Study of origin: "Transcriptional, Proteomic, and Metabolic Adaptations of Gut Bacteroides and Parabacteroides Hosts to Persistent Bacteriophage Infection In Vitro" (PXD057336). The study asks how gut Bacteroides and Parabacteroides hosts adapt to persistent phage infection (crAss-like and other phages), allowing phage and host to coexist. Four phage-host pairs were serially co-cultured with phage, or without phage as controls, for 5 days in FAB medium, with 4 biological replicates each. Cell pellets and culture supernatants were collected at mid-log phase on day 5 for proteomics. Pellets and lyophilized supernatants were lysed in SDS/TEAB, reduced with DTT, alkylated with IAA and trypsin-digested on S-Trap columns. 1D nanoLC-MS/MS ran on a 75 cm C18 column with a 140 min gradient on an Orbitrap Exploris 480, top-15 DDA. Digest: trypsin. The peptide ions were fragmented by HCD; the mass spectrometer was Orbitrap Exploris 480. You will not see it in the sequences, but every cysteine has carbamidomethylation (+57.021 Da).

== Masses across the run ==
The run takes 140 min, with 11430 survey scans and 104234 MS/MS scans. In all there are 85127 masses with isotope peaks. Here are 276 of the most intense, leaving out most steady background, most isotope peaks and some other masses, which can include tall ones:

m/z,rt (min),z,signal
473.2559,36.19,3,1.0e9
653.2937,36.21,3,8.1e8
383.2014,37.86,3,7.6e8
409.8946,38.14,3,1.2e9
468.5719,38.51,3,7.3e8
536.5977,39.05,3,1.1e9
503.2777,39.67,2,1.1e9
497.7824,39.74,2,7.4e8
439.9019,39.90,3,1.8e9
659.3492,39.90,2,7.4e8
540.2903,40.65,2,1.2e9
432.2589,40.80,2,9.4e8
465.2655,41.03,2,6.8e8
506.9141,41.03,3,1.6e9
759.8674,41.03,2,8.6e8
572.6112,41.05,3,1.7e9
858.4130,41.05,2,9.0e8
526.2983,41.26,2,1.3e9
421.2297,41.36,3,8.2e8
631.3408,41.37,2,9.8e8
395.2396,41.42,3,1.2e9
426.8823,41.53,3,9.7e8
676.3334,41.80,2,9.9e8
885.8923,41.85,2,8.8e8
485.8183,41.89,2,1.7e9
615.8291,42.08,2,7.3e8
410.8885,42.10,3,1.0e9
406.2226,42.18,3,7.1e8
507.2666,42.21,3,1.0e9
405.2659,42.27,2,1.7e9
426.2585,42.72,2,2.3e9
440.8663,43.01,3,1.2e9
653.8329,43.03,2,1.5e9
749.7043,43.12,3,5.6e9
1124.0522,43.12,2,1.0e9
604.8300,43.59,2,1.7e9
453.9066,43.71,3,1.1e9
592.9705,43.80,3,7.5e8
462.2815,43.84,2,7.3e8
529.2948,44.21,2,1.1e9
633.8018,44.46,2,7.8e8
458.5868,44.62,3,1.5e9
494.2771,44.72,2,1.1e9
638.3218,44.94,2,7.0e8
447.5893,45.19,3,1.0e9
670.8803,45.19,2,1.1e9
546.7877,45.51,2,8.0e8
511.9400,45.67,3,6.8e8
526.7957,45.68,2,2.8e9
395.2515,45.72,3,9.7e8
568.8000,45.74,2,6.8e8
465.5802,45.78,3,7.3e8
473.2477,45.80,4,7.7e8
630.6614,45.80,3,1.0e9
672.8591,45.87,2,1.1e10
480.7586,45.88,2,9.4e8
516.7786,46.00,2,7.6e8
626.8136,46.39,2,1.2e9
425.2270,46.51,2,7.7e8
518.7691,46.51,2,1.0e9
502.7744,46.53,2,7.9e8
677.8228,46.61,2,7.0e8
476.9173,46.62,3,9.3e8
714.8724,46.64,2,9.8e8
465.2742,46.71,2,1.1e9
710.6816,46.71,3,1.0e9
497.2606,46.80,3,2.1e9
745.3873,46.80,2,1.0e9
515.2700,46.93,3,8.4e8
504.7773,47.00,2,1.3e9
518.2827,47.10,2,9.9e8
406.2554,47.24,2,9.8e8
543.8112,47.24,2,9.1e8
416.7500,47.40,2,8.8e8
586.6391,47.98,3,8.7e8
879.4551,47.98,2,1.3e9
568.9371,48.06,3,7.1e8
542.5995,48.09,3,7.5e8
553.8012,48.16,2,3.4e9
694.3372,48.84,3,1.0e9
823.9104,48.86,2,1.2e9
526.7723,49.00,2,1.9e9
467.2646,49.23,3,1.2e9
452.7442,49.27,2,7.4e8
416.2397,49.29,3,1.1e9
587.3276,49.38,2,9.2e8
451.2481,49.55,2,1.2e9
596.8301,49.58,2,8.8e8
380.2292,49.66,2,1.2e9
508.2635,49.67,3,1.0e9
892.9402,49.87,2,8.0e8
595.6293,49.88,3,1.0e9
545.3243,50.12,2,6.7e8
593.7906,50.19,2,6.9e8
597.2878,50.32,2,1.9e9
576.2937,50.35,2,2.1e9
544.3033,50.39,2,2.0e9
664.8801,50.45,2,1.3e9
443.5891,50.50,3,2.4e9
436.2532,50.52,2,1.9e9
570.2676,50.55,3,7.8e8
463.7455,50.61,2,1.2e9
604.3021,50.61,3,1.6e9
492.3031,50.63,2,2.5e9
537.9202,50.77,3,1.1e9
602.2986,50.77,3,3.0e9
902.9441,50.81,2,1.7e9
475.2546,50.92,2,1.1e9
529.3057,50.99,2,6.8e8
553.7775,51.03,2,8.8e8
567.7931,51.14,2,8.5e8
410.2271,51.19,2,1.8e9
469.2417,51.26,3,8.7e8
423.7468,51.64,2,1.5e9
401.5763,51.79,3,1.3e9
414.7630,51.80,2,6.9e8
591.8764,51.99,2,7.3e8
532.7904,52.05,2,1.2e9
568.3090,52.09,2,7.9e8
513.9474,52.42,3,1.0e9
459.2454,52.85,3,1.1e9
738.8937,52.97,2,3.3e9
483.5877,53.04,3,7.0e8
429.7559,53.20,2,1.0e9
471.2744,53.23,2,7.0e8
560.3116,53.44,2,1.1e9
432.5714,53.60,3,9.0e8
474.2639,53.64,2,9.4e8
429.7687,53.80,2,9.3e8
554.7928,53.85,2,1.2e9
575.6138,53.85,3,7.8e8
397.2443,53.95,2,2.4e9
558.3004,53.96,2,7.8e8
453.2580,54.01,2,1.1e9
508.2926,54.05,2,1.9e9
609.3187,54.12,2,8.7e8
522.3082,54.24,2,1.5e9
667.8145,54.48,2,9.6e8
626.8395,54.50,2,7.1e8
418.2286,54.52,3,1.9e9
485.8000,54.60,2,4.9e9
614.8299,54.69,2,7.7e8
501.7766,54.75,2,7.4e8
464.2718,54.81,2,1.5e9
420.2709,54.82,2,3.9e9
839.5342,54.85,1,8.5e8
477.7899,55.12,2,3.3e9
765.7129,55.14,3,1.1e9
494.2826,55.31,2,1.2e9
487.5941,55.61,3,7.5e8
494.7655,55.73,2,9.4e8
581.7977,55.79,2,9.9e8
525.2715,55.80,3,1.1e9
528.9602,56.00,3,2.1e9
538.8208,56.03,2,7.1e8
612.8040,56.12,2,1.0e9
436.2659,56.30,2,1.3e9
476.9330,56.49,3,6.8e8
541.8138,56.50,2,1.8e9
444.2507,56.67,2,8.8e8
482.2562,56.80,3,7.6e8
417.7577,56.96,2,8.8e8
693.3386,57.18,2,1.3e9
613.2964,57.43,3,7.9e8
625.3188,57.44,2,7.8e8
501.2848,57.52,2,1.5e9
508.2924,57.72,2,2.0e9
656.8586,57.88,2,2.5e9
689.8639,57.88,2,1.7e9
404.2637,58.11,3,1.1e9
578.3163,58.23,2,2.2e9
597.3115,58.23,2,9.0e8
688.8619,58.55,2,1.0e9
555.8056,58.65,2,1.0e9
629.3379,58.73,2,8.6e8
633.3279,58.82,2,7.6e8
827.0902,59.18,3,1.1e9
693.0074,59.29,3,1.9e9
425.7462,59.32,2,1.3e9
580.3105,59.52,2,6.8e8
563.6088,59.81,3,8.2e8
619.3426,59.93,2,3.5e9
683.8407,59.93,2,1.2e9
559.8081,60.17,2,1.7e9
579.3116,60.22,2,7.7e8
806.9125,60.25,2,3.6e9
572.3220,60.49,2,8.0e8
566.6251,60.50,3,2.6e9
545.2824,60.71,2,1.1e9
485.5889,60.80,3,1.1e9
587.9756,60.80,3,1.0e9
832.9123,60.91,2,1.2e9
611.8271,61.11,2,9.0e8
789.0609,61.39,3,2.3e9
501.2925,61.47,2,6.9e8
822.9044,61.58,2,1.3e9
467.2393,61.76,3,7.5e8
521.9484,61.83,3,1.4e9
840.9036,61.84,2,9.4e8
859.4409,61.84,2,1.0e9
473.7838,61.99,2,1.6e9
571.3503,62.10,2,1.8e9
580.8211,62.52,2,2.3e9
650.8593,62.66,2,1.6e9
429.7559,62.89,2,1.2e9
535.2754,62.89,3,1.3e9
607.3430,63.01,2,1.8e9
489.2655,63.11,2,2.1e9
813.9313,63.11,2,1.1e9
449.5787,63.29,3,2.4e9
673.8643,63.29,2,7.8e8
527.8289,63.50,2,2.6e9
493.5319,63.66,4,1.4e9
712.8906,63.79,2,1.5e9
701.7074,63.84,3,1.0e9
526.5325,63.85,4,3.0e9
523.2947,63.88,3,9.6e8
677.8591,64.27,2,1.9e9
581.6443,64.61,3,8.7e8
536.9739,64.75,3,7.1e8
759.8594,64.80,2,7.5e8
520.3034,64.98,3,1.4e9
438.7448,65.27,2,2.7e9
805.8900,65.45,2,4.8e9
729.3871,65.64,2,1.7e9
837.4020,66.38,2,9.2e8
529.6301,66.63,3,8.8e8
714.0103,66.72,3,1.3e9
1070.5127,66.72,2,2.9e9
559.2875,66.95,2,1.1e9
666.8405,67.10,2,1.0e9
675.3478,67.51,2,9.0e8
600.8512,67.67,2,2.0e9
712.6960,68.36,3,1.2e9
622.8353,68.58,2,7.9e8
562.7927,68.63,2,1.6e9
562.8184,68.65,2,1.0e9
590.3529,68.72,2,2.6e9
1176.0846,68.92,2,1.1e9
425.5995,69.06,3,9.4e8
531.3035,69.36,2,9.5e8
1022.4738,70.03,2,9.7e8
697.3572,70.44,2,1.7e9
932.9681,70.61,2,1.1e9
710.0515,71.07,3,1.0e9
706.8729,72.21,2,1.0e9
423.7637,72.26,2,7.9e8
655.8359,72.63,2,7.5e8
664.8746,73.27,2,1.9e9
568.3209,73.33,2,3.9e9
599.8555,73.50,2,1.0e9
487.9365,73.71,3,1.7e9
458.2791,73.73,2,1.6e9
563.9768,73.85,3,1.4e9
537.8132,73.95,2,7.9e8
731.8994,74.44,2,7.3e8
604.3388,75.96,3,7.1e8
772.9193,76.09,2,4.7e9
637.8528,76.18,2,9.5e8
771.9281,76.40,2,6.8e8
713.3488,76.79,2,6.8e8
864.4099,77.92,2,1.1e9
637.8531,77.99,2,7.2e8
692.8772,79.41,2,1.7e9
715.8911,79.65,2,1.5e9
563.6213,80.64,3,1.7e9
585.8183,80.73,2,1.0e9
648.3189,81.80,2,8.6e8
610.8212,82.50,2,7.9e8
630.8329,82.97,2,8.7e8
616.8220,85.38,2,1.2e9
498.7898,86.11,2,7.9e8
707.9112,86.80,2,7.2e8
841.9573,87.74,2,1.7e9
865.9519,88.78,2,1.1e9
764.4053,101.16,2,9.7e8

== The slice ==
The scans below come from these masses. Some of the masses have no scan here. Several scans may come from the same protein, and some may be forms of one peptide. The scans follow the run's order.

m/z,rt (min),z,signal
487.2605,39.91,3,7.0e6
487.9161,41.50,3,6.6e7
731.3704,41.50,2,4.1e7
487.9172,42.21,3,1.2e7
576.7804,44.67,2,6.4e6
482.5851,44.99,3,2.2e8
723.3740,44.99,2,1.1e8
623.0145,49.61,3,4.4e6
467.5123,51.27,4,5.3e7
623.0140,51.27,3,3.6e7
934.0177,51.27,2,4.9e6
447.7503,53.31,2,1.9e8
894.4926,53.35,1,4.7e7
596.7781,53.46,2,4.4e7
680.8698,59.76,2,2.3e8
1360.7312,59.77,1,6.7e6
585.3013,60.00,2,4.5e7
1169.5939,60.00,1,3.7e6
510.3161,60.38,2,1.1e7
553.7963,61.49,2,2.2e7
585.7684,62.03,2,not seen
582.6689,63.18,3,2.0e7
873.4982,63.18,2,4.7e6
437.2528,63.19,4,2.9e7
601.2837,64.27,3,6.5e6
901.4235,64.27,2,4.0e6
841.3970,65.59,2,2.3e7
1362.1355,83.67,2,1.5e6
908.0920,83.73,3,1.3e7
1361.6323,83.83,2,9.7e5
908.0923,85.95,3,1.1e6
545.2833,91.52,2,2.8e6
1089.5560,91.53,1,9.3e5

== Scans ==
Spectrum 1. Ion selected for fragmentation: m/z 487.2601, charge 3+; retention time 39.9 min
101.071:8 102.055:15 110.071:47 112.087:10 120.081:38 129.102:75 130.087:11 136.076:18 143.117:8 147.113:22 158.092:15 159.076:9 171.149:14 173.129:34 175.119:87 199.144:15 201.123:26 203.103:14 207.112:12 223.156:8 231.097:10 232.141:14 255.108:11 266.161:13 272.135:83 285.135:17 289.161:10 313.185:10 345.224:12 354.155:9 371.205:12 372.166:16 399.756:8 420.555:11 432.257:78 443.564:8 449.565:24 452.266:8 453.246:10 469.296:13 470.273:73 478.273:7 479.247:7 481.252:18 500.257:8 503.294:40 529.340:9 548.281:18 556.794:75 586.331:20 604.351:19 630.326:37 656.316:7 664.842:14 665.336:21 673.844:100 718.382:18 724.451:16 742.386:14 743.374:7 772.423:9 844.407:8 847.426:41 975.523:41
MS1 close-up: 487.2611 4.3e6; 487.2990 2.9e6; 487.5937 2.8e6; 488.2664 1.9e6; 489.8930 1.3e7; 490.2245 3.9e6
Rank 1: ISFHKENTASIGR (confident, 99%)
From: Uncharacterized protein (DWZ95_11715, A0A3E4KTU7, Bacteroides intestinalis)
Interpreted peaks: {"y12^2+": 673.844, "y1": 175.119, "y4": 432.257, "y10^2+": 556.794, "H immonium": 110.071, "y8": 847.426, "y9": 975.523, "y5": 503.294, "F immonium": 120.081, "y11^2+": 630.326, "a2": 173.129, "b2": 201.123, "y12^3+": 449.565, "y12-NH3^2+": 665.336, "y6-H2O": 586.331, "y7": 718.382, "y10-NH3^2+": 548.281, "precursor-H2O^3+": 481.252, "internal FH": 285.135, "internal SFH": 372.166, "E immonium": 102.055, "y1-NH3": 158.092, "y2": 232.141, "b6": 742.386, "y12-H2O^2+": 664.842, "internal HK": 266.161, "y3": 345.224, "y11^3+": 420.555, "R-NH3 immonium": 112.087, "internal AS": 159.076, "internal SFH-H2O": 354.155, "b8^2+": 479.247}

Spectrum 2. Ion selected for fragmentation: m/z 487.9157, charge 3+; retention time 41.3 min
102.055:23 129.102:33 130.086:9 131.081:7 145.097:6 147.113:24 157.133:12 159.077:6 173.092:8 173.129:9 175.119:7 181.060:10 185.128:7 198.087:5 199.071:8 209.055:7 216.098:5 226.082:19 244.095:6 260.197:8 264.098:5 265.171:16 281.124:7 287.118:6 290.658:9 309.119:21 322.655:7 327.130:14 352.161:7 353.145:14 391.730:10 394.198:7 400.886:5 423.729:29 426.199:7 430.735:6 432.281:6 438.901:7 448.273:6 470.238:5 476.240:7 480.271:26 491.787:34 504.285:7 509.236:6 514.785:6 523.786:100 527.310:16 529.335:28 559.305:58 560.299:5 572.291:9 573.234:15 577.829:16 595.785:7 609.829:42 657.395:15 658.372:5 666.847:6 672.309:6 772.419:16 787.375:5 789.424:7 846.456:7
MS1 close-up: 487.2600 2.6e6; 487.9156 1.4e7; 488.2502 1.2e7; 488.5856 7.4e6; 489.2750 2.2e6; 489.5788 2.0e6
Rank 1: ENTASIGREPM(ox)IK (confident, 99%)
From: Uncharacterized protein (DWZ95_11715, A0A3E4KTU7, Bacteroides intestinalis)
Interpreted peaks: {"y9^2+": 523.786, "y10^2+": 559.305, "y11^2+": 609.829, "y9-CH4SO^2+": 491.787, "y1-H2O": 129.102, "y7^2+": 423.729, "y8^2+": 480.271, "y1": 147.113, "a1": 102.055, "b2-H2O": 226.082, "y10-CH4SO^2+": 527.310, "y11-CH4SO^2+": 577.829, "b3-H2O": 327.130, "y7-CH4SO^2+": 391.730, "y1-NH3": 130.086, "internal TA": 173.092, "y2": 260.197, "internal AS-CO": 131.081, "y7": 846.456, "y4": 504.285, "y6": 789.424, "internal TA-CO": 145.097, "y9-H2O^2+": 514.785, "internal AS": 159.077, "b2": 244.095, "y12^2+": 666.847, "y8-CH4SO^2+": 448.273, "a2": 216.098}
Apparently also in the isolation window: EAKDM(ox)VDGAPSVVK [z=3] - y4 432.281, y5 529.335, y7 657.395, y8 772.419

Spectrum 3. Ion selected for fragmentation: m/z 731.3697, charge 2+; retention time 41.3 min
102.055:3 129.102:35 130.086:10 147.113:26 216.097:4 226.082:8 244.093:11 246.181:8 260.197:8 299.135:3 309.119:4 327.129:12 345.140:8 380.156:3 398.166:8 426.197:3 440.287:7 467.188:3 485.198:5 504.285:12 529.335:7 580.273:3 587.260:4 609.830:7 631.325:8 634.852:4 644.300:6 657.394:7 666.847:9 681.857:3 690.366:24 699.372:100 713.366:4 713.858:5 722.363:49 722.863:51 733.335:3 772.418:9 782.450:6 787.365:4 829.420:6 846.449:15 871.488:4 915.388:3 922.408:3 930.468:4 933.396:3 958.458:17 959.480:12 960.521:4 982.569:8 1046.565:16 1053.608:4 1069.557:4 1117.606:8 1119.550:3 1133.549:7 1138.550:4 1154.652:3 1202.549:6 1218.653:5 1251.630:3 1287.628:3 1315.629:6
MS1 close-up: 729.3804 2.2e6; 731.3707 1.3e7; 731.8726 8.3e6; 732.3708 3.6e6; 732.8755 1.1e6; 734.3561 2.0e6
Same neutral mass as scan 2, in a different charge state and at about the same time. The peaks in common include scan 2's b2, y1, y2, y4, y7, y11^2+ and y12^2+.
Rank 1: ENTASIGREPM(ox)IK (confident, 99%)
From: Uncharacterized protein (DWZ95_11715, A0A3E4KTU7, Bacteroides intestinalis)
Interpreted peaks: {"precursor-CH4SO^2+": 699.372, "precursor-NH3^2+": 722.863, "precursor-H2O^2+": 722.363, "y1-H2O": 129.102, "y1": 147.113, "b9": 958.458, "y9": 1046.565, "y7": 846.449, "y4": 504.285, "b3-H2O": 327.129, "b2": 244.093, "y1-NH3": 130.086, "y12^2+": 666.847, "y2": 260.197, "y10": 1117.606, "y9-CH4SO": 982.569, "b2-H2O": 226.082, "b3": 345.140, "b4-H2O": 398.166, "y4-CH4SO": 440.287, "y11^2+": 609.830, "b8": 829.420, "b11": 1202.549, "y7-CH4SO": 782.450, "b12": 1315.629, "b5-H2O": 485.198, "y11": 1218.653, "y10-CH4SO": 1053.608, "b11-CH4SO": 1138.550, "y12-CH4SO^2+": 634.852, "a2": 216.097, "a9": 930.468, "b12-CH4SO": 1251.630, "a1": 102.055, "a12": 1287.628, "y11-CH4SO": 1154.652}
Apparently also in the isolation window: EAKDM(ox)VDGAPSVVK [z=2] - y2 246.181, y5 529.335, y7 657.394, y8 772.418, y9 871.488, b9 933.396, y11 1133.549

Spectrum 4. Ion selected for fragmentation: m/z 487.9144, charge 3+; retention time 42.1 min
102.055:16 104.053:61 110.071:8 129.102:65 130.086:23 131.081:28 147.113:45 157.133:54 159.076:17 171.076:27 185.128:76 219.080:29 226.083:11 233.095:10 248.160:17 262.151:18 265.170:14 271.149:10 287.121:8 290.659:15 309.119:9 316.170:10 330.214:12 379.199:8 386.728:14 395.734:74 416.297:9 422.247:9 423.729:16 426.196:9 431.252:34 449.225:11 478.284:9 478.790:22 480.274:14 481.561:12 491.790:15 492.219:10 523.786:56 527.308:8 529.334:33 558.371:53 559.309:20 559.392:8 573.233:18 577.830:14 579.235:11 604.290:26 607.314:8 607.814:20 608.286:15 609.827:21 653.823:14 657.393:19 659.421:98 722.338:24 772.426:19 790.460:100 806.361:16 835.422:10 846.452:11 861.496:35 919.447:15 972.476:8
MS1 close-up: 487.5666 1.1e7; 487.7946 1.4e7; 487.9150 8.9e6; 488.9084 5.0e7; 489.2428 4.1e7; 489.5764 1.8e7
Same neutral mass as scan 3, at another charge. Shared peaks include that scan's y1, y7 and y11^2+.
Rank 1: ENTASIGREPM(ox)IK (probable, 90%)
From: Uncharacterized protein (DWZ95_11715, A0A3E4KTU7, Bacteroides intestinalis)
Interpreted peaks: {"y1-H2O": 129.102, "M immonium": 104.053, "y9^2+": 523.786, "y1": 147.113, "y1-NH3": 130.086, "y11^2+": 609.827, "y10^2+": 559.309, "a1": 102.055, "y7^2+": 423.729, "y9-CH4SO^2+": 491.790, "y8^2+": 480.274, "y11-CH4SO^2+": 577.830, "b2-H2O": 226.083, "y7": 846.452, "y10-CH4SO^2+": 527.308}
Apparently also in the isolation window: LAMTAAIRK [z=2] - b2 185.128, b3 316.170, y3 416.297, y5 558.371, y6 659.421, y7 790.460, y8 861.496

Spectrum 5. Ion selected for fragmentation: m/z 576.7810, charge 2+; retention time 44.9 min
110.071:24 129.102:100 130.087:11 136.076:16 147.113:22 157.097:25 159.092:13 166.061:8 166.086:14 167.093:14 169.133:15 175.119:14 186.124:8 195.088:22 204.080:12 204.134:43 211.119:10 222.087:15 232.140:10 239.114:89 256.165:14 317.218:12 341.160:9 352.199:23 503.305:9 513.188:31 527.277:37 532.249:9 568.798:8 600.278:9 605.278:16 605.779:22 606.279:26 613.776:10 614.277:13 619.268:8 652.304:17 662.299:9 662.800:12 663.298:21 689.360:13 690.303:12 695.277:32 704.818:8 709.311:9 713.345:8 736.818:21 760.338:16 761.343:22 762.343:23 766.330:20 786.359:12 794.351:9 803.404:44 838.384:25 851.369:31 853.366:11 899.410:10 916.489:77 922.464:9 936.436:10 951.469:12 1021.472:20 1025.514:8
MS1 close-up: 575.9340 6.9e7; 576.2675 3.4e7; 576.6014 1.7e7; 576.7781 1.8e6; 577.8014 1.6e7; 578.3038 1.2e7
Rank 1: VSLYAGEGDNK (probable, 90%)
From: Uncharacterized protein (DWZ95_11715, A0A3E4KTU7, Bacteroides intestinalis)
Interpreted peaks: {"y1-H2O": 129.102, "y1": 147.113, "Y immonium": 136.076, "y7": 690.303, "y8": 853.366, "y1-NH3": 130.087, "y6": 619.268}
Apparently also in the isolation window: HGASCPVGLGVSCSADR [z=3] - y1 175.119, b2 195.088, b5 513.188, y6 695.277, b7 709.311, b8 766.330, y7 794.351, y8 851.369, b10 936.436, y10 1021.472

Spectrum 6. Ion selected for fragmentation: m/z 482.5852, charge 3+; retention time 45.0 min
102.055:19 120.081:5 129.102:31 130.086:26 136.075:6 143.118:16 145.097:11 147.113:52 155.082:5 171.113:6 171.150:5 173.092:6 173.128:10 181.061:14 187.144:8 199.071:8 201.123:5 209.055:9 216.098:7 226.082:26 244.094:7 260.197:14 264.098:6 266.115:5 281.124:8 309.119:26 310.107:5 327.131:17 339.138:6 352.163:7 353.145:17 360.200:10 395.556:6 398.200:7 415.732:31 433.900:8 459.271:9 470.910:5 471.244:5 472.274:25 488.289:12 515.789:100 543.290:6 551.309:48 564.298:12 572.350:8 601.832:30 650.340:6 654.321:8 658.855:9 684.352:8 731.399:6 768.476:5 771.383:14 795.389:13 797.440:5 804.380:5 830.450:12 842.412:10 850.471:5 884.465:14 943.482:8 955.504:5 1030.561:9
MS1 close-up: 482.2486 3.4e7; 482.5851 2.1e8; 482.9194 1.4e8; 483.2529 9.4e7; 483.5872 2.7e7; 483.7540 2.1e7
Compared with scan 4, this peptide measures about 15.99 Da lighter. The peaks in common include scan 4's y1. Shifted by that mass, divided by the ion's charge: scan 4's y7 to 830.450, y7^2+ to 415.732, y8^2+ to 472.274, y9^2+ to 515.789, y10^2+ to 551.309.
Rank 1: ENTASIGREPMIK (confident, 99%)
From: Uncharacterized protein (DWZ95_11715, A0A3E4KTU7, Bacteroides intestinalis)
Interpreted peaks: {"y9^2+": 515.789, "y1": 147.113, "y10^2+": 551.309, "y7^2+": 415.732, "y1-H2O": 129.102, "y11^2+": 601.832, "y1-NH3": 130.086, "b2-H2O": 226.082, "y8^2+": 472.274, "a1": 102.055, "b3-H2O": 327.131, "internal IG-CO": 143.118, "y2": 260.197, "y7": 830.450, "y4": 488.289, "internal TA-CO": 145.097, "internal SI-CO": 173.128, "y12^2+": 658.855, "b2": 244.094, "a2": 216.098, "internal IG": 171.113, "internal TA": 173.092, "y12-NH3^2+": 650.340, "internal TA-H2O": 155.082, "internal SI": 201.123}
Apparently also in the isolation window: RGDM(ox)NSPVLVGGAR [z=3] - y4 360.200, y5 459.271, y6 572.350, y8 768.476

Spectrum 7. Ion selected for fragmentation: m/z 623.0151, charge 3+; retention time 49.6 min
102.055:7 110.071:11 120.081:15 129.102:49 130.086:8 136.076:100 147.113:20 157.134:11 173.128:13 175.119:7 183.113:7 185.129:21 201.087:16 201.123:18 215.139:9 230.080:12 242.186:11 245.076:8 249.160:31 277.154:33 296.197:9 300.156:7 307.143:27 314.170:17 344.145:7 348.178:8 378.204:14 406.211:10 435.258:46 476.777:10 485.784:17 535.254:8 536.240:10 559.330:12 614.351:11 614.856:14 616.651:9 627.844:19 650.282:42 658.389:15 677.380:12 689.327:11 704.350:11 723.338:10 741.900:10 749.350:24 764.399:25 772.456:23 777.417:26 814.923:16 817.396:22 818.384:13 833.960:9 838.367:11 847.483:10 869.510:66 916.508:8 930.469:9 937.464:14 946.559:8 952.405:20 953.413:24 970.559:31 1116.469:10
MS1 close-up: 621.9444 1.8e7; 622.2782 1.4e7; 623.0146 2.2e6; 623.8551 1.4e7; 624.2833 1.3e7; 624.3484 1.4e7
Rank 1: VTIAEVTDGTGAVKHQIK (probable, 90%)
From: Uncharacterized protein (DWZ95_11715, A0A3E4KTU7, Bacteroides intestinalis)
Interpreted peaks: {"y1-H2O": 129.102, "y15^2+": 777.417, "y1": 147.113, "y12^2+": 627.844, "b2": 201.123, "a2": 173.128, "y13^2+": 677.380, "H immonium": 110.071, "y2-H2O": 242.186, "y14^2+": 741.900, "y16^2+": 833.960, "b3-H2O": 296.197, "y1-NH3": 130.086, "E immonium": 102.055, "b2-H2O": 183.113}
Apparently also in the isolation window: TGAHEQVDNYVDEVCK [z=3] - y2 307.143, y3 406.211, y4 535.254, y5 650.282, b7 723.338, y6 749.350, b8 838.367, b9 952.405

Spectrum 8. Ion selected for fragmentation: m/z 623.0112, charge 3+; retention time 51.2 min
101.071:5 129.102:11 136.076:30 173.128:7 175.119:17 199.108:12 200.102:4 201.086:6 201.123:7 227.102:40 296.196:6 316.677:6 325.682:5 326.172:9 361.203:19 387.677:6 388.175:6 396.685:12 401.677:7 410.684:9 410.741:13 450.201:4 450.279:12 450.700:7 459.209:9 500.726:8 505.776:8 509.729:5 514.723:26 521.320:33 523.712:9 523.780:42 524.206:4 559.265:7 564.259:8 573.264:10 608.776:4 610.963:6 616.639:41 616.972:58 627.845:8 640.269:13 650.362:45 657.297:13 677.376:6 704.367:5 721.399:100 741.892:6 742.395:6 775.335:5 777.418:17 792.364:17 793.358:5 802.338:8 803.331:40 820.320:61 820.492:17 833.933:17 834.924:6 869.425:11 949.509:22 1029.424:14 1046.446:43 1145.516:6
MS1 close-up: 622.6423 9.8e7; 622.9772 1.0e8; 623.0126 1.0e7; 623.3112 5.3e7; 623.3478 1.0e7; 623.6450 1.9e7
The same precursor as scan 7, but 2 min later. Shared peaks include that scan's b2, y12^2+, y13^2+, y14^2+ and y15^2+.
Rank 1: VTIAEVTDGTGAVKHQIK (probable, 90%)
From: Uncharacterized protein (DWZ95_11715, A0A3E4KTU7, Bacteroides intestinalis)
Interpreted peaks: {"y15^2+": 777.418, "y1-H2O": 129.102, "y12^2+": 627.845, "b2": 201.123, "a2": 173.128, "b3-H2O": 296.196, "y14^2+ M+1": 742.395, "y13^2+": 677.376, "y14^2+": 741.892, "Q immonium": 101.071}
Apparently also in the isolation window: QADREGYPEVAEAFKR [z=3] - y1 175.119, b2 200.102, y3 450.279, y4 521.320, y5 650.362, b6 657.297, y6 721.399, y8 949.509, b10 1145.516

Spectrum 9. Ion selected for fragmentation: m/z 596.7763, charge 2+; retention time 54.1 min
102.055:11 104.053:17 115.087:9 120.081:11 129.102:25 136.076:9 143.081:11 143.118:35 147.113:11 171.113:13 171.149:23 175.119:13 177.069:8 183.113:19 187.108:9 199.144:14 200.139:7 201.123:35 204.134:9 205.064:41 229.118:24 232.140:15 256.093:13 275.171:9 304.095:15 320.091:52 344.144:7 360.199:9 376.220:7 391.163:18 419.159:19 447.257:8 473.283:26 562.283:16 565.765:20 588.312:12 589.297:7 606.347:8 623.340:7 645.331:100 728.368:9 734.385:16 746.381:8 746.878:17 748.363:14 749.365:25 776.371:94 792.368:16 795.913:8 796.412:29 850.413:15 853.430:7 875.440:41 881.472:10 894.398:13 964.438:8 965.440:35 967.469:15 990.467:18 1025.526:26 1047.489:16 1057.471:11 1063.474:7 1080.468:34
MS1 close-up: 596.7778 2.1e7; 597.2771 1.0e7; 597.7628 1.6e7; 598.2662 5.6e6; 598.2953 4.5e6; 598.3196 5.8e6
Rank 1: LDDTWDATAGK (probable, 90%)
From: Uncharacterized protein (DWZ95_11715, A0A3E4KTU7, Bacteroides intestinalis)
Interpreted peaks: {"a2": 201.123, "y1-H2O": 129.102, "b2": 229.118, "y6": 562.283, "y7": 748.363, "y1": 147.113, "y3": 275.171, "y2": 204.134, "y2-NH3": 187.108, "y9": 964.438, "y5": 447.257, "b3": 344.144, "y4": 376.220}

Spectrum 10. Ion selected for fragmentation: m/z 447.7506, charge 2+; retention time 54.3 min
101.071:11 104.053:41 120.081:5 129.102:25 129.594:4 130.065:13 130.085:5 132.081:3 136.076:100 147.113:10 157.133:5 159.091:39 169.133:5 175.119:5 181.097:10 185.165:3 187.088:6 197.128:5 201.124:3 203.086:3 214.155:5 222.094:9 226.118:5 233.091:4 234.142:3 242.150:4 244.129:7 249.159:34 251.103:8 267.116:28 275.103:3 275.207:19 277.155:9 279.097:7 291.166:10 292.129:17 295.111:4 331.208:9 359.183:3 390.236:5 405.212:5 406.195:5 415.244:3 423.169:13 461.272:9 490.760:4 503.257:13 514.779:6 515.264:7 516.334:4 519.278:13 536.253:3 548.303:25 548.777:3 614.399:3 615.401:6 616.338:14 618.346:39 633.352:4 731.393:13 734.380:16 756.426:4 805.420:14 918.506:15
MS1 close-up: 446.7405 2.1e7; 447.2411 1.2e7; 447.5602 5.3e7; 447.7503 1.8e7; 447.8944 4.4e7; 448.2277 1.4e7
Rank 1: YLVLDGSK (confident, 99%)
From: Uncharacterized protein (DWZ95_11715, A0A3E4KTU7, Bacteroides intestinalis)
Interpreted peaks: {"Y immonium": 136.076, "y6": 618.346, "a2": 249.159, "y1-H2O": 129.102, "y5": 519.278, "y1": 147.113, "y3": 291.166, "b2": 277.155, "y4": 406.195, "y1-NH3": 130.085, "y2": 234.142}

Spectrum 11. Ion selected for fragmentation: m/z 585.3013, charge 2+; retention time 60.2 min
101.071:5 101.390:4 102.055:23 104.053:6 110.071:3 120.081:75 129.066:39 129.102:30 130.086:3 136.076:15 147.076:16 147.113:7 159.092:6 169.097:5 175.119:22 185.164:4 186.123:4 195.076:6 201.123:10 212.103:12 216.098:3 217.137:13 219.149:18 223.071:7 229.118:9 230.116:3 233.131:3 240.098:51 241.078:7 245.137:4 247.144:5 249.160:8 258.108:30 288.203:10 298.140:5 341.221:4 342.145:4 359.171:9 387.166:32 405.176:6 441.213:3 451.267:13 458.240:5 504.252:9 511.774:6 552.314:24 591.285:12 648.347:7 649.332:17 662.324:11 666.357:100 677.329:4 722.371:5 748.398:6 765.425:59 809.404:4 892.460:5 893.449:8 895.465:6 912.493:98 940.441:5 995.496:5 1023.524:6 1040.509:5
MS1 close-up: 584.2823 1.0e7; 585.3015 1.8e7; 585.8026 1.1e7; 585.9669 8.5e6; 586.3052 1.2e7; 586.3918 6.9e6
Rank 1: EQFVNTYIR (confident, 99%)
From: Uncharacterized protein (DWZ95_11715, A0A3E4KTU7, Bacteroides intestinalis)
Interpreted peaks: {"y5": 666.357, "y7": 912.493, "F immonium": 120.081, "y6": 765.425, "b2-H2O": 240.098, "b3-H2O": 387.166, "b2": 258.108, "y4": 552.314, "a1": 102.055, "y1": 175.119, "internal FV-CO": 219.149, "y5-NH3": 649.332, "Y immonium": 136.076, "y3": 451.267, "y2": 288.203, "y5-H2O": 648.347, "b3": 405.176, "y6-NH3": 748.398, "y7-NH3": 895.465, "y8-NH3": 1023.524, "y8-H2O^2+": 511.774, "Q immonium": 101.071, "internal FV": 247.144, "a2": 230.116, "internal NT": 216.098}
Apparently also in the isolation window: MLAGKPYFSVASGGGTGR [z=3] - y6 504.252, y7 591.285, y8 662.324, b9 995.496

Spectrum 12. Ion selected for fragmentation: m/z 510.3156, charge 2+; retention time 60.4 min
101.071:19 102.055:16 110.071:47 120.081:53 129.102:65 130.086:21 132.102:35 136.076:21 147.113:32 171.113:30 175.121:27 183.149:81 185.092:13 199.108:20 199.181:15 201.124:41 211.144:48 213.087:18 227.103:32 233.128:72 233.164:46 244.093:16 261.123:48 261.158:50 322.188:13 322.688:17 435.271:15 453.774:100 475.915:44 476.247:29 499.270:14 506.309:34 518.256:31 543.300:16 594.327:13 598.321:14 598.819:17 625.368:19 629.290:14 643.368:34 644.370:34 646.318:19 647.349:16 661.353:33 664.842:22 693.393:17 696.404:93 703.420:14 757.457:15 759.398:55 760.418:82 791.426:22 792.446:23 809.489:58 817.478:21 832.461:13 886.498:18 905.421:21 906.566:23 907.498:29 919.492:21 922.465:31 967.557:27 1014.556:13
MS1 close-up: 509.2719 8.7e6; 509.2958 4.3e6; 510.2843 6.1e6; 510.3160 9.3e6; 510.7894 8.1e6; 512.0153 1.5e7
Rank 1: LPIALDHLK (confident, 99%)
From: Uncharacterized protein (DWZ95_11715, A0A3E4KTU7, Bacteroides intestinalis)
Interpreted peaks: {"y8^2+": 453.774, "y6": 696.404, "a2": 183.149, "y1-H2O": 129.102, "y7": 809.489, "b2": 211.144, "H immonium": 110.071, "y1": 147.113, "y1-NH3": 130.086, "y5": 625.368, "internal PIALDH": 647.349}

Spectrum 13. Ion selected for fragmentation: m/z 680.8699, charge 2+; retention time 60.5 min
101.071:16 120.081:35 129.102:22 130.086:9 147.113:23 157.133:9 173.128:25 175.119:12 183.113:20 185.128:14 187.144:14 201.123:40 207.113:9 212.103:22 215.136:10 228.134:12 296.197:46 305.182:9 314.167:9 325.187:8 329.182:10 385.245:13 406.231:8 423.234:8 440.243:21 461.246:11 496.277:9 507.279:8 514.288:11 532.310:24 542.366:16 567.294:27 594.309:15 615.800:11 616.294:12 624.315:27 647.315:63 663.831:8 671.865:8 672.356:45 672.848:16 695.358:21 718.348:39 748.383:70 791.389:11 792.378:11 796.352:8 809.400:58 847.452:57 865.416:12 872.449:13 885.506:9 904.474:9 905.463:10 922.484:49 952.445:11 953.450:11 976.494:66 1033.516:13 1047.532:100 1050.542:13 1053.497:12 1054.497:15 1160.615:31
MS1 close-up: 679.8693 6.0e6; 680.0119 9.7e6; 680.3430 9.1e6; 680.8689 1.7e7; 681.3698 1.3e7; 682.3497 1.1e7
Rank 1: VTIAEVTDGTGAVK (confident, 99%)
From: Uncharacterized protein (DWZ95_11715, A0A3E4KTU7, Bacteroides intestinalis)
Interpreted peaks: {"y11": 1047.532, "y8": 748.383, "y10": 976.494, "y9": 847.452, "b3-H2O": 296.197, "precursor-NH3^2+": 672.356, "b2": 201.123, "y12": 1160.615, "a2": 173.128, "y6": 532.310, "y1": 147.113, "y1-H2O": 129.102, "b2-H2O": 183.113, "internal IA": 185.128, "b4": 385.245, "internal GAV": 228.134, "b5": 514.288, "internal TGAV": 329.182, "internal IA-CO": 157.133, "y1-NH3": 130.086, "b5-H2O": 496.277, "precursor-H2O^2+": 671.865}
Apparently also in the isolation window: GTQTEKNLLTSFAGESQAR [z=3] - y1 175.119, y4 461.246, y7 718.348, y8 865.416, b8 872.449, y9 952.445, y10 1053.497

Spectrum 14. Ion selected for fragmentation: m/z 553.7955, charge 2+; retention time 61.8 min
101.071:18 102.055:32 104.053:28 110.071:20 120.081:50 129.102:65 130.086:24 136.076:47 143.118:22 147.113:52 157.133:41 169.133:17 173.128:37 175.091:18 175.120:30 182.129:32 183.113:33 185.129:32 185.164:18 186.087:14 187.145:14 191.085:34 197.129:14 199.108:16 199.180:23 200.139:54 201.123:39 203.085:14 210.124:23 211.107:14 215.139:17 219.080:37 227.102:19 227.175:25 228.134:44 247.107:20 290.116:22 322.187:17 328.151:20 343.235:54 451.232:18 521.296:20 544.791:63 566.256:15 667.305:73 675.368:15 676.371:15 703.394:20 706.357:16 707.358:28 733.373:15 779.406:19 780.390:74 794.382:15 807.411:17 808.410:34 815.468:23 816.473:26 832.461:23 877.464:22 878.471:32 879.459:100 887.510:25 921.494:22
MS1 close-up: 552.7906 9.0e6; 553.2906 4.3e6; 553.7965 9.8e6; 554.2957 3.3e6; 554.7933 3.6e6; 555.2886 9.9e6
Rank 1: QVVITDEFR (confident, 99%)
From: Uncharacterized protein (DWZ95_11715, A0A3E4KTU7, Bacteroides intestinalis)
Interpreted peaks: {"y7": 879.459, "y6": 780.390, "y5": 667.305, "precursor-H2O^2+": 544.791, "a2": 200.139, "F immonium": 120.081, "b2": 228.134, "E immonium": 102.055, "y1": 175.120, "b2-H2O": 210.124, "a1": 101.071, "y3": 451.232, "y2": 322.187, "y4": 566.256, "b2-NH3": 211.107}

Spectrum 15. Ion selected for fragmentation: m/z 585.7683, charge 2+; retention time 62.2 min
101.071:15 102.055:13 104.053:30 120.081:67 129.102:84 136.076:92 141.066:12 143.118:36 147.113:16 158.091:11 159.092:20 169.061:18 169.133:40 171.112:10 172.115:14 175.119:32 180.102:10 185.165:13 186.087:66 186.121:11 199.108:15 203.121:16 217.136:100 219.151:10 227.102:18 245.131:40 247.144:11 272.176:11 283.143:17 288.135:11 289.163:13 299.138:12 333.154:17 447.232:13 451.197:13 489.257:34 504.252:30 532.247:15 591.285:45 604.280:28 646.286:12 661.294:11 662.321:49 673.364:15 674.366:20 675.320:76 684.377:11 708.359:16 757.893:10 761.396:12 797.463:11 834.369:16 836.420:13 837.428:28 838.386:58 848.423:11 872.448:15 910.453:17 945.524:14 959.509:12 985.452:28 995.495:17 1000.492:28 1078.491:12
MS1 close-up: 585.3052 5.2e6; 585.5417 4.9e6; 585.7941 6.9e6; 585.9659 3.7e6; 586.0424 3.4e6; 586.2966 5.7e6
Rank 1: ANFYADGAWR (confident, 99%)
From: Uncharacterized protein (DWZ95_11715, A0A3E4KTU7, Bacteroides intestinalis)
Interpreted peaks: {"Y immonium": 136.076, "y6": 675.320, "F immonium": 120.081, "b2": 186.087, "y7": 838.386, "y4": 489.257, "y1": 175.119, "y8": 985.452, "y5": 604.280, "W immonium": 159.092, "b2-NH3": 169.061, "b3": 333.154, "a2": 158.091}
Apparently also in the isolation window: MLAGKPYFSVASGGGTGR [z=3] - b2 245.131, y5 447.232, y6 504.252, y7 591.285, y8 662.321, b7 761.396, y10 848.423, b9 995.495

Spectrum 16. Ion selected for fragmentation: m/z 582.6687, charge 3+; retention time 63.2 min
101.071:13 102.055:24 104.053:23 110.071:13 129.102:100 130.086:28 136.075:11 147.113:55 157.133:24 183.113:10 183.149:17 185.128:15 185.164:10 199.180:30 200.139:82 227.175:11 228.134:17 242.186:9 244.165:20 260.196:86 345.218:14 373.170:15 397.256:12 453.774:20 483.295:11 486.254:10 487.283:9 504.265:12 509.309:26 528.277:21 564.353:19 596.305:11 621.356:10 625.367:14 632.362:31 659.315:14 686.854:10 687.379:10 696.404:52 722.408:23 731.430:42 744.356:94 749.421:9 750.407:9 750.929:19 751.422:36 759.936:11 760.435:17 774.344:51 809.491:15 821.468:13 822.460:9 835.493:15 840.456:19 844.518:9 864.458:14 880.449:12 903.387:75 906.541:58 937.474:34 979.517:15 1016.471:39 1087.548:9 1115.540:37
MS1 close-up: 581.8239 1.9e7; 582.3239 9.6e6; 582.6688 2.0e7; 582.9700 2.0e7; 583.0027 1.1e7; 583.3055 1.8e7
Relative to scan 12, the neutral mass is about 726.37 Da heavier. Recurring here: that scan's y1, y5, y6, y7 and y8^2+.
Rank 1: NIQQDKLPIALDHLK (confident, 99%)
From: Uncharacterized protein (DWZ95_11715, A0A3E4KTU7, Bacteroides intestinalis)
Interpreted peaks: {"y1-H2O": 129.102, "y2": 260.196, "a2": 200.139, "y8": 906.541, "y1": 147.113, "y6": 696.404, "y13-NH3^2+": 751.422, "y1-NH3": 130.086, "y8^2+": 453.774, "b7": 840.456, "y13-H2O^2+": 750.929, "b2": 228.134, "y13^2+ M+1": 760.435, "y7": 809.491, "y5": 625.367, "Q immonium": 101.071, "H immonium": 110.071, "y3": 397.256, "y13^2+": 759.936, "y2-H2O": 242.186}
Apparently also in the isolation window: RLEEMDEIVKEDLK [z=3] - y4 504.265, b4 528.277, y5 632.362, b5 659.315, y6 731.430, b6 774.344, y7 844.518, b7 903.387, b8 1016.471, b9 1115.540

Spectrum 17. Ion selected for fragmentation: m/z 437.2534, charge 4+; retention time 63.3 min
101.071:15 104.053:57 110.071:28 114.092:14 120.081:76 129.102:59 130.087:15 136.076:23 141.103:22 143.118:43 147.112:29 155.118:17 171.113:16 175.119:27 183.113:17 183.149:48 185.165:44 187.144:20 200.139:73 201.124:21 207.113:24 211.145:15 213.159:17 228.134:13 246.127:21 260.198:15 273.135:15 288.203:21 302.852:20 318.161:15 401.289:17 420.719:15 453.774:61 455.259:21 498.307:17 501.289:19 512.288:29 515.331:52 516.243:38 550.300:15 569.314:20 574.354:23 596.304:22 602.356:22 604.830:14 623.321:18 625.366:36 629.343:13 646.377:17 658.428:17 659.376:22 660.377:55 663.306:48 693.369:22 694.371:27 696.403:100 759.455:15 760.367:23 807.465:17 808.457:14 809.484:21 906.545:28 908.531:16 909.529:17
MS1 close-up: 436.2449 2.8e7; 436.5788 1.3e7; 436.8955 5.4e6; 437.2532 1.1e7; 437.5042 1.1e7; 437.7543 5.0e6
The same neutral mass as scan 16, at another charge and at about the same time. Recurring here: that scan's b2, y1, y2, y5, y6, y7, y8 and y8^2+.
Rank 1: NIQQDKLPIALDHLK (confident, 99%)
From: Uncharacterized protein (DWZ95_11715, A0A3E4KTU7, Bacteroides intestinalis)
Interpreted peaks: {"y6": 696.403, "a2": 200.139, "y8^2+": 453.774, "y1-H2O": 129.102, "y5": 625.366, "y1": 147.112, "y4": 512.288, "H immonium": 110.071, "y8": 906.545, "y10^2+": 574.354, "y7": 809.484, "y8^3+": 302.852, "y14-H2O^2+": 807.465, "Q immonium": 101.071, "y2": 260.198, "y1-NH3": 130.087, "b2": 228.134}
Apparently also in the isolation window: TREEFMNLIR [z=3] - y1 175.119, y2 288.203, y3 401.289, y4 515.331, b4 516.243, b5 663.306

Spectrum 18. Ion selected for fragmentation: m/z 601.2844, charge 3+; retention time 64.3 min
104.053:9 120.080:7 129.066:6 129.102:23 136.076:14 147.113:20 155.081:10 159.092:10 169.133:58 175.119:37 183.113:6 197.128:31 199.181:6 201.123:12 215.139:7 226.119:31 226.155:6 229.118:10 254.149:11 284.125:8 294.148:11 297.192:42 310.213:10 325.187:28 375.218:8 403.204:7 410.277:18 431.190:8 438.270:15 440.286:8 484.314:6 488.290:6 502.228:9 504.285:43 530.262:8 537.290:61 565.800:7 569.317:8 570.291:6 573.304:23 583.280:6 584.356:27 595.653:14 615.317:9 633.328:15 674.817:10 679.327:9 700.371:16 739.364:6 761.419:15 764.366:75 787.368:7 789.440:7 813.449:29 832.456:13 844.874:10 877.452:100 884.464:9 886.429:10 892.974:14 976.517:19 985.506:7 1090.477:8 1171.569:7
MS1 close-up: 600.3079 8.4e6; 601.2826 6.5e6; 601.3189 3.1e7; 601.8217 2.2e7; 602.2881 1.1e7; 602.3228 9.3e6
Relative to scan 9, the neutral mass is about 609.29 Da heavier. The peaks in common include that scan's b2 and y1. Moved by the same mass: that scan's y3 to 884.464 (y8 here), y4 to 985.506 (y9 here), y6 to 1171.569 (y11 here).
Rank 1: LDDTWDATAGKYGNFK (probable, 90%)
From: Uncharacterized protein (DWZ95_11715, A0A3E4KTU7, Bacteroides intestinalis)
Interpreted peaks: {"y1-H2O": 129.102, "y1": 147.113, "Y immonium": 136.076, "a2": 201.123, "y15^2+": 844.874, "W immonium": 159.092, "b2": 229.118, "y8": 884.464, "y12^2+": 679.327, "F immonium": 120.080, "y14^2+": 787.368, "y11": 1171.569, "y9": 985.506}
Apparently also in the isolation window: AGPVLMEPIM(ox)K [z=2] - b2 129.066, b3 226.119, y2 294.148, b4 325.187, b5 438.270, y4 504.285, y5 633.328, y6 764.366, y7 877.452, y8 976.517

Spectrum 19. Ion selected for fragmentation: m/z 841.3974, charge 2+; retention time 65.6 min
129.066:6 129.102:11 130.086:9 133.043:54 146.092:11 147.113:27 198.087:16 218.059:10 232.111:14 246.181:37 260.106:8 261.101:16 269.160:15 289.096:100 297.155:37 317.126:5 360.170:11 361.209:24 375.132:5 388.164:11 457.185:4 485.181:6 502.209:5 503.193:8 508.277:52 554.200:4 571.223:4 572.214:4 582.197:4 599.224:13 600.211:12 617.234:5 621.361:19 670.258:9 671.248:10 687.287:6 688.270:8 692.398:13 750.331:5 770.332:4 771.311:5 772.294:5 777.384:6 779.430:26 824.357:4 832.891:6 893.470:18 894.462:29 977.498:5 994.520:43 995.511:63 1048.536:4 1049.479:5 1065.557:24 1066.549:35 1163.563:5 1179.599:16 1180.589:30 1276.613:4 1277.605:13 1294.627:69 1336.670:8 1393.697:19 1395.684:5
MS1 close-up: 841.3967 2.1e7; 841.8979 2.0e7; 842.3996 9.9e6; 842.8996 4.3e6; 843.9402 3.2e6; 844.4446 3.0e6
Rank 1: AGCVN(deam)NATNSAIFDVK (possible, 55%); else AGCVNN(deam)ATNSAIFDVK (possible, 40%)
The fragments leave the site open.
From: Uncharacterized protein (DWZ95_11715, A0A3E4KTU7, Bacteroides intestinalis)
Interpreted peaks for the first candidate: {"b3": 289.096, "y12": 1294.627, "C(cam) immonium": 133.043, "y4": 508.277, "y9": 994.520, "y2": 246.181, "y1": 147.113, "y7": 779.430, "y3": 361.209, "y10": 1065.557, "y5": 621.361, "y13": 1393.697, "y8": 893.470, "y11": 1179.599, "a3": 261.101, "internal CV-CO": 232.111, "y12-NH3": 1277.605, "y6": 692.398, "b6-H2O": 599.224, "b6-NH3": 600.211, "b4": 388.164, "y1-H2O": 129.102, "a4": 360.170, "internal GC": 218.059, "b7-NH3": 671.248, "y1-NH3": 130.086, "b7-H2O": 670.258, "internal CV": 260.106, "b5": 503.193, "b7": 688.270, "b5-H2O": 485.181, "b2": 129.066, "b8-H2O": 771.311, "y9-NH3": 977.498, "internal CVN(deam)": 375.132, "internal GCV": 317.126, "b8-NH3": 772.294, "b6": 617.234, "y12-H2O": 1276.613, "y10-NH3": 1048.536}

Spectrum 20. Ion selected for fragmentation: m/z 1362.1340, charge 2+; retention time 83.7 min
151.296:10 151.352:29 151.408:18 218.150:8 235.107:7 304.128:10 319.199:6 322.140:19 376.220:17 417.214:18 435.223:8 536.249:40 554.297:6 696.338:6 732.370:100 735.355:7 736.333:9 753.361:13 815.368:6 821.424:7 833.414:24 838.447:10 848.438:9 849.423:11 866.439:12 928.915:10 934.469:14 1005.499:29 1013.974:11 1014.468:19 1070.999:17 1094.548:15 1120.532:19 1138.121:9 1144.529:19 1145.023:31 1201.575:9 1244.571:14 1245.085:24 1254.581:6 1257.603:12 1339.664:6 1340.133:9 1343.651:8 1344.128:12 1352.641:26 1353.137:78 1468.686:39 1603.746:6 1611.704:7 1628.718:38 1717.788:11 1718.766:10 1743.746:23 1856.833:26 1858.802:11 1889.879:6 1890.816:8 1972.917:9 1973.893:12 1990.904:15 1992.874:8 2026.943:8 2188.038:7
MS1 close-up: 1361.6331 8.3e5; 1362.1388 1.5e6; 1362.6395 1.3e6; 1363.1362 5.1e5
Rank 1: AYSIFNGILDCPNHDATTPVCGTAK via the M+1 peak (confident, 99%)
From: Uncharacterized protein (DWZ95_11715, A0A3E4KTU7, Bacteroides intestinalis)
Interpreted peaks: {"y7": 732.370, "precursor-NH3^2+": 1353.137, "y5": 536.249, "y14": 1468.686, "y15": 1628.718, "y21^2+ M+1": 1145.023, "y10": 1005.499, "precursor-H2O^2+": 1352.641, "y17": 1856.833, "y8": 833.414, "y16": 1743.746, "y19^2+ M+1": 1014.468, "y21^2+": 1144.529, "b3": 322.140, "y11": 1120.532, "b4-H2O": 417.214, "y4": 376.220, "y20^2+": 1070.999, "b10": 1094.548, "b18": 1990.904, "y23^2+": 1244.571, "y9": 934.469, "b7": 753.361, "b18-NH3": 1973.893, "y12": 1257.603, "b8": 866.439, "b8-NH3": 849.423, "y19^2+": 1013.974, "b15": 1717.788, "b3-H2O": 304.128, "a8": 838.447, "y17^2+": 928.915, "b7-NH3": 736.333, "b18-H2O": 1972.917, "b8-H2O": 848.438, "y19": 2026.943, "b4": 435.223, "y2": 218.150, "b2": 235.107, "b7-H2O": 735.355, "y15-NH3": 1611.704, "b6": 696.338, "y3": 319.199, "b17": 1889.879, "b11": 1254.581}

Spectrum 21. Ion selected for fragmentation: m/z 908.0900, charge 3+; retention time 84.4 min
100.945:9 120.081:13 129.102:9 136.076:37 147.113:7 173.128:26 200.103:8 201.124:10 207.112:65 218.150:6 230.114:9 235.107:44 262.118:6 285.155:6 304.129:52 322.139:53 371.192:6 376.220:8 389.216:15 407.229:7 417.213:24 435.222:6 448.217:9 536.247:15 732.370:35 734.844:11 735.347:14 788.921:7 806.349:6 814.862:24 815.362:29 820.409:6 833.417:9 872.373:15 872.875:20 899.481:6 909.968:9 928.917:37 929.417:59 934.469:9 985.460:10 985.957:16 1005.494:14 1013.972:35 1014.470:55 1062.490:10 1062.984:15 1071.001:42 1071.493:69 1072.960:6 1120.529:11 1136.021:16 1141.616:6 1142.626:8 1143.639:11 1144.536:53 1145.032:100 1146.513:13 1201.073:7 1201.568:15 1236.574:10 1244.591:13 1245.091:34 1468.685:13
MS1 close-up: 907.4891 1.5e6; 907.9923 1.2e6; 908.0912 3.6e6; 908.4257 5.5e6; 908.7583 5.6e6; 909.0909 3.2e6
Rank 1: AYSIFNGILDCPNHDATTPVCGTAK (confident, 99%)
From: Uncharacterized protein (DWZ95_11715, A0A3E4KTU7, Bacteroides intestinalis)
Interpreted peaks: {"a2": 207.112, "y17^2+ M+1": 929.417, "y19^2+ M+1": 1014.470, "b3": 322.139, "b3-H2O": 304.129, "b2": 235.107, "Y immonium": 136.076, "y17^2+": 928.917, "y19^2+": 1013.972, "y7": 732.370, "y23^2+ M+1": 1245.091, "y15^2+ M+1": 815.362, "y15^2+": 814.862, "y8^2+": 417.213, "y16^2+ M+1": 872.875, "y18^2+ M+1": 985.957, "y21-NH3^2+": 1136.021, "y16^2+": 872.373, "y5": 536.247, "y22^2+ M+1": 1201.568, "y10": 1005.494, "b7-H2O": 735.347, "F immonium": 120.081, "y23^2+": 1244.591, "y14": 1468.685, "y14^2+": 734.844, "y11": 1120.529, "y18^2+": 985.460, "b11-H2O": 1236.574, "y2-NH3": 201.124, "y8": 833.417, "y1-H2O": 129.102, "internal GTA": 230.114, "y9": 934.469, "y4": 376.220, "a4": 407.229, "y1": 147.113, "y22^2+": 1201.073, "y15-NH3^2+": 806.349, "internal FN": 262.118, "internal NGI": 285.155, "b4": 435.222, "y2": 218.150, "internal ATTP": 371.192}

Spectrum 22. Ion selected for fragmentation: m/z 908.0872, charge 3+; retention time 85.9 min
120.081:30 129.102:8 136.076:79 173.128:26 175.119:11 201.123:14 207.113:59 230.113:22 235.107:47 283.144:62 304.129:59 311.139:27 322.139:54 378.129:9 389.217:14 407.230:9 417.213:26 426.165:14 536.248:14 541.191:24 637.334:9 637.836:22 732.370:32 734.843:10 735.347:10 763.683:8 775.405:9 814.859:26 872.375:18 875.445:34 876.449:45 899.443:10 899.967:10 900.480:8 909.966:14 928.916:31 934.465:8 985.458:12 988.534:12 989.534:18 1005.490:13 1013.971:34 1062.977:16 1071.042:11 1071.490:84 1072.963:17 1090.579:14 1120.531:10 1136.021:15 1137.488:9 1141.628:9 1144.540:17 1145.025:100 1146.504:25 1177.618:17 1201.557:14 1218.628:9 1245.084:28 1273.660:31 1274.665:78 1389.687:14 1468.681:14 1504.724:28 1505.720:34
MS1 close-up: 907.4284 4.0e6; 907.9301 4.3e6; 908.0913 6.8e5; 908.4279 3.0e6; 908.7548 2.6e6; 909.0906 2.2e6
Same precursor as scan 21. Shared peaks include scan 21's y11, y14, y14^2+, y15^2+, y16^2+, y17^2+, y18^2+ and y19^2+.
Rank 1: AYSIFNGILDCPNHDATTPVCGTAK (confident, 99%)
From: Uncharacterized protein (DWZ95_11715, A0A3E4KTU7, Bacteroides intestinalis)
Interpreted peaks: {"Y immonium": 136.076, "b3-H2O": 304.129, "a2": 207.113, "b3": 322.139, "b2": 235.107, "y19^2+": 1013.971, "y7": 732.370, "y17^2+": 928.916, "F immonium": 120.081, "y15^2+": 814.859, "y8^2+": 417.213, "internal GTA": 230.113, "y16^2+": 872.375, "y21-NH3^2+": 1136.021, "y5": 536.248, "y2-NH3": 201.123, "y14": 1468.681, "y18^2+": 985.458, "y11": 1120.531, "b7-H2O": 735.347, "y14^2+": 734.843, "y1-H2O": 129.102, "y9": 934.465}
Apparently also in the isolation window: YFDDPSTITEEEVLR [z=2] - y1 175.119, b2 311.139, b3 426.165, b4 541.191, y7 875.445, y8 988.534, y11 1273.660

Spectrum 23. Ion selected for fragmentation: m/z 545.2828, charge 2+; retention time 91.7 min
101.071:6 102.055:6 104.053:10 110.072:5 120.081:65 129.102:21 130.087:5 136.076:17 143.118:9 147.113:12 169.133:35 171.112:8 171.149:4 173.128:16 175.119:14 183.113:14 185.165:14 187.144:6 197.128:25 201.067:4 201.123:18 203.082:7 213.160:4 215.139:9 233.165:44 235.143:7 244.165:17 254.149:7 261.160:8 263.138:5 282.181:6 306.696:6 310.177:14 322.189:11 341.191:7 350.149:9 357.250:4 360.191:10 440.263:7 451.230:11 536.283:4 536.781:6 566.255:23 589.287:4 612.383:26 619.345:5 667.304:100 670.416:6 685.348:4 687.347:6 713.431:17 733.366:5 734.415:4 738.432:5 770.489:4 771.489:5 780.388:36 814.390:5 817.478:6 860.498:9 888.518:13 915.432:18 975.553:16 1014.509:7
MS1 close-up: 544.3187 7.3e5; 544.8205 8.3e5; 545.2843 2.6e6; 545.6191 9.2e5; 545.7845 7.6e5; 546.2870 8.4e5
Compared with scan 14, this peptide measures about 17.03 Da lighter. The peaks in common include scan 14's y1, y2, y3, y4, y5 and y6.
Rank 1: (pyro)-QVVITDEFR (confident, 99%)
From: Uncharacterized protein (DWZ95_11715, A0A3E4KTU7, Bacteroides intestinalis)
Interpreted peaks: {"y5": 667.304, "F immonium": 120.081, "y6": 780.388, "y4": 566.255, "a2": 183.113, "b3": 310.177, "y1": 175.119, "y3": 451.230, "y2": 322.189, "E immonium": 102.055, "Q immonium": 101.071, "a3": 282.181}
Apparently also in the isolation window: ISAFDVVLPK [z=2] - y1 147.113, b2 201.123, y2 244.165, y3 357.250, y6 670.416, y7 817.478, y8 888.518, y9 975.553

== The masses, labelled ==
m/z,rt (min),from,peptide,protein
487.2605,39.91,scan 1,ISFHKENTASIGR,Uncharacterized protein (A0A3E4KTU7)
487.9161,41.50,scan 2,ENTASIGREPM(ox)IK,Uncharacterized protein (A0A3E4KTU7)
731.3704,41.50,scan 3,ENTASIGREPM(ox)IK,Uncharacterized protein (A0A3E4KTU7)
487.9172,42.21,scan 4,ENTASIGREPM(ox)IK,Uncharacterized protein (A0A3E4KTU7)
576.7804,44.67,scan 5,VSLYAGEGDNK,Uncharacterized protein (A0A3E4KTU7)
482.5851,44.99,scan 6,ENTASIGREPMIK,Uncharacterized protein (A0A3E4KTU7)
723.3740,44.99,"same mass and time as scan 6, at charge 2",ENTASIGREPMIK,Uncharacterized protein (A0A3E4KTU7)
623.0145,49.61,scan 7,VTIAEVTDGTGAVKHQIK,Uncharacterized protein (A0A3E4KTU7)
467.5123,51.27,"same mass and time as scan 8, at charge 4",VTIAEVTDGTGAVKHQIK,Uncharacterized protein (A0A3E4KTU7)
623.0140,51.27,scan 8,VTIAEVTDGTGAVKHQIK,Uncharacterized protein (A0A3E4KTU7)
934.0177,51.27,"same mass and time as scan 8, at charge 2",VTIAEVTDGTGAVKHQIK,Uncharacterized protein (A0A3E4KTU7)
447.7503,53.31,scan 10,YLVLDGSK,Uncharacterized protein (A0A3E4KTU7)
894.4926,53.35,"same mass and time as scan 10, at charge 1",YLVLDGSK,Uncharacterized protein (A0A3E4KTU7)
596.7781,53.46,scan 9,LDDTWDATAGK,Uncharacterized protein (A0A3E4KTU7)
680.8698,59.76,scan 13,VTIAEVTDGTGAVK,Uncharacterized protein (A0A3E4KTU7)
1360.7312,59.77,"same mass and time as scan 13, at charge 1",VTIAEVTDGTGAVK,Uncharacterized protein (A0A3E4KTU7)
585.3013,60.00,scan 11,EQFVNTYIR,Uncharacterized protein (A0A3E4KTU7)
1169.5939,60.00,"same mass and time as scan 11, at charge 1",EQFVNTYIR,Uncharacterized protein (A0A3E4KTU7)
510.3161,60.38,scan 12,LPIALDHLK,Uncharacterized protein (A0A3E4KTU7)
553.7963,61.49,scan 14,QVVITDEFR,Uncharacterized protein (A0A3E4KTU7)
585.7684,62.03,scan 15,ANFYADGAWR,Uncharacterized protein (A0A3E4KTU7)
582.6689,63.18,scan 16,NIQQDKLPIALDHLK,Uncharacterized protein (A0A3E4KTU7)
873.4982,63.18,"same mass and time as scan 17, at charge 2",NIQQDKLPIALDHLK,Uncharacterized protein (A0A3E4KTU7)
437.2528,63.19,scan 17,NIQQDKLPIALDHLK,Uncharacterized protein (A0A3E4KTU7)
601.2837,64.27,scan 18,LDDTWDATAGKYGNFK,Uncharacterized protein (A0A3E4KTU7)
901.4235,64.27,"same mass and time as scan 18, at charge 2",LDDTWDATAGKYGNFK,Uncharacterized protein (A0A3E4KTU7)
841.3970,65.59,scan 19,AGCVN(deam)NATNSAIFDVK (site uncertain),Uncharacterized protein (A0A3E4KTU7)
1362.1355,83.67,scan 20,AYSIFNGILDCPNHDATTPVCGTAK via the M+1 peak,Uncharacterized protein (A0A3E4KTU7)
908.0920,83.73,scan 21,AYSIFNGILDCPNHDATTPVCGTAK,Uncharacterized protein (A0A3E4KTU7)
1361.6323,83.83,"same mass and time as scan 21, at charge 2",AYSIFNGILDCPNHDATTPVCGTAK,Uncharacterized protein (A0A3E4KTU7)
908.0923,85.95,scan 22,AYSIFNGILDCPNHDATTPVCGTAK,Uncharacterized protein (A0A3E4KTU7)
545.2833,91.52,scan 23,(pyro)-QVVITDEFR,Uncharacterized protein (A0A3E4KTU7)
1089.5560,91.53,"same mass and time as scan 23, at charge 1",(pyro)-QVVITDEFR,Uncharacterized protein (A0A3E4KTU7)

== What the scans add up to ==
- Scans 1, 2, 3, 4, 5, 6, 7, 8, 9, 10, 11, 12, 13, 14, 15, 16, 17, 18, 19, 20, 21, 22 and 23: 15 peptides of Uncharacterized protein (DWZ95_11715, A0A3E4KTU7, Bacteroides intestinalis). These scans cover residues 515-551, 566-580, 613-621, 701-709, 788-831, 844-868 and 872-887 of its 1072 residues.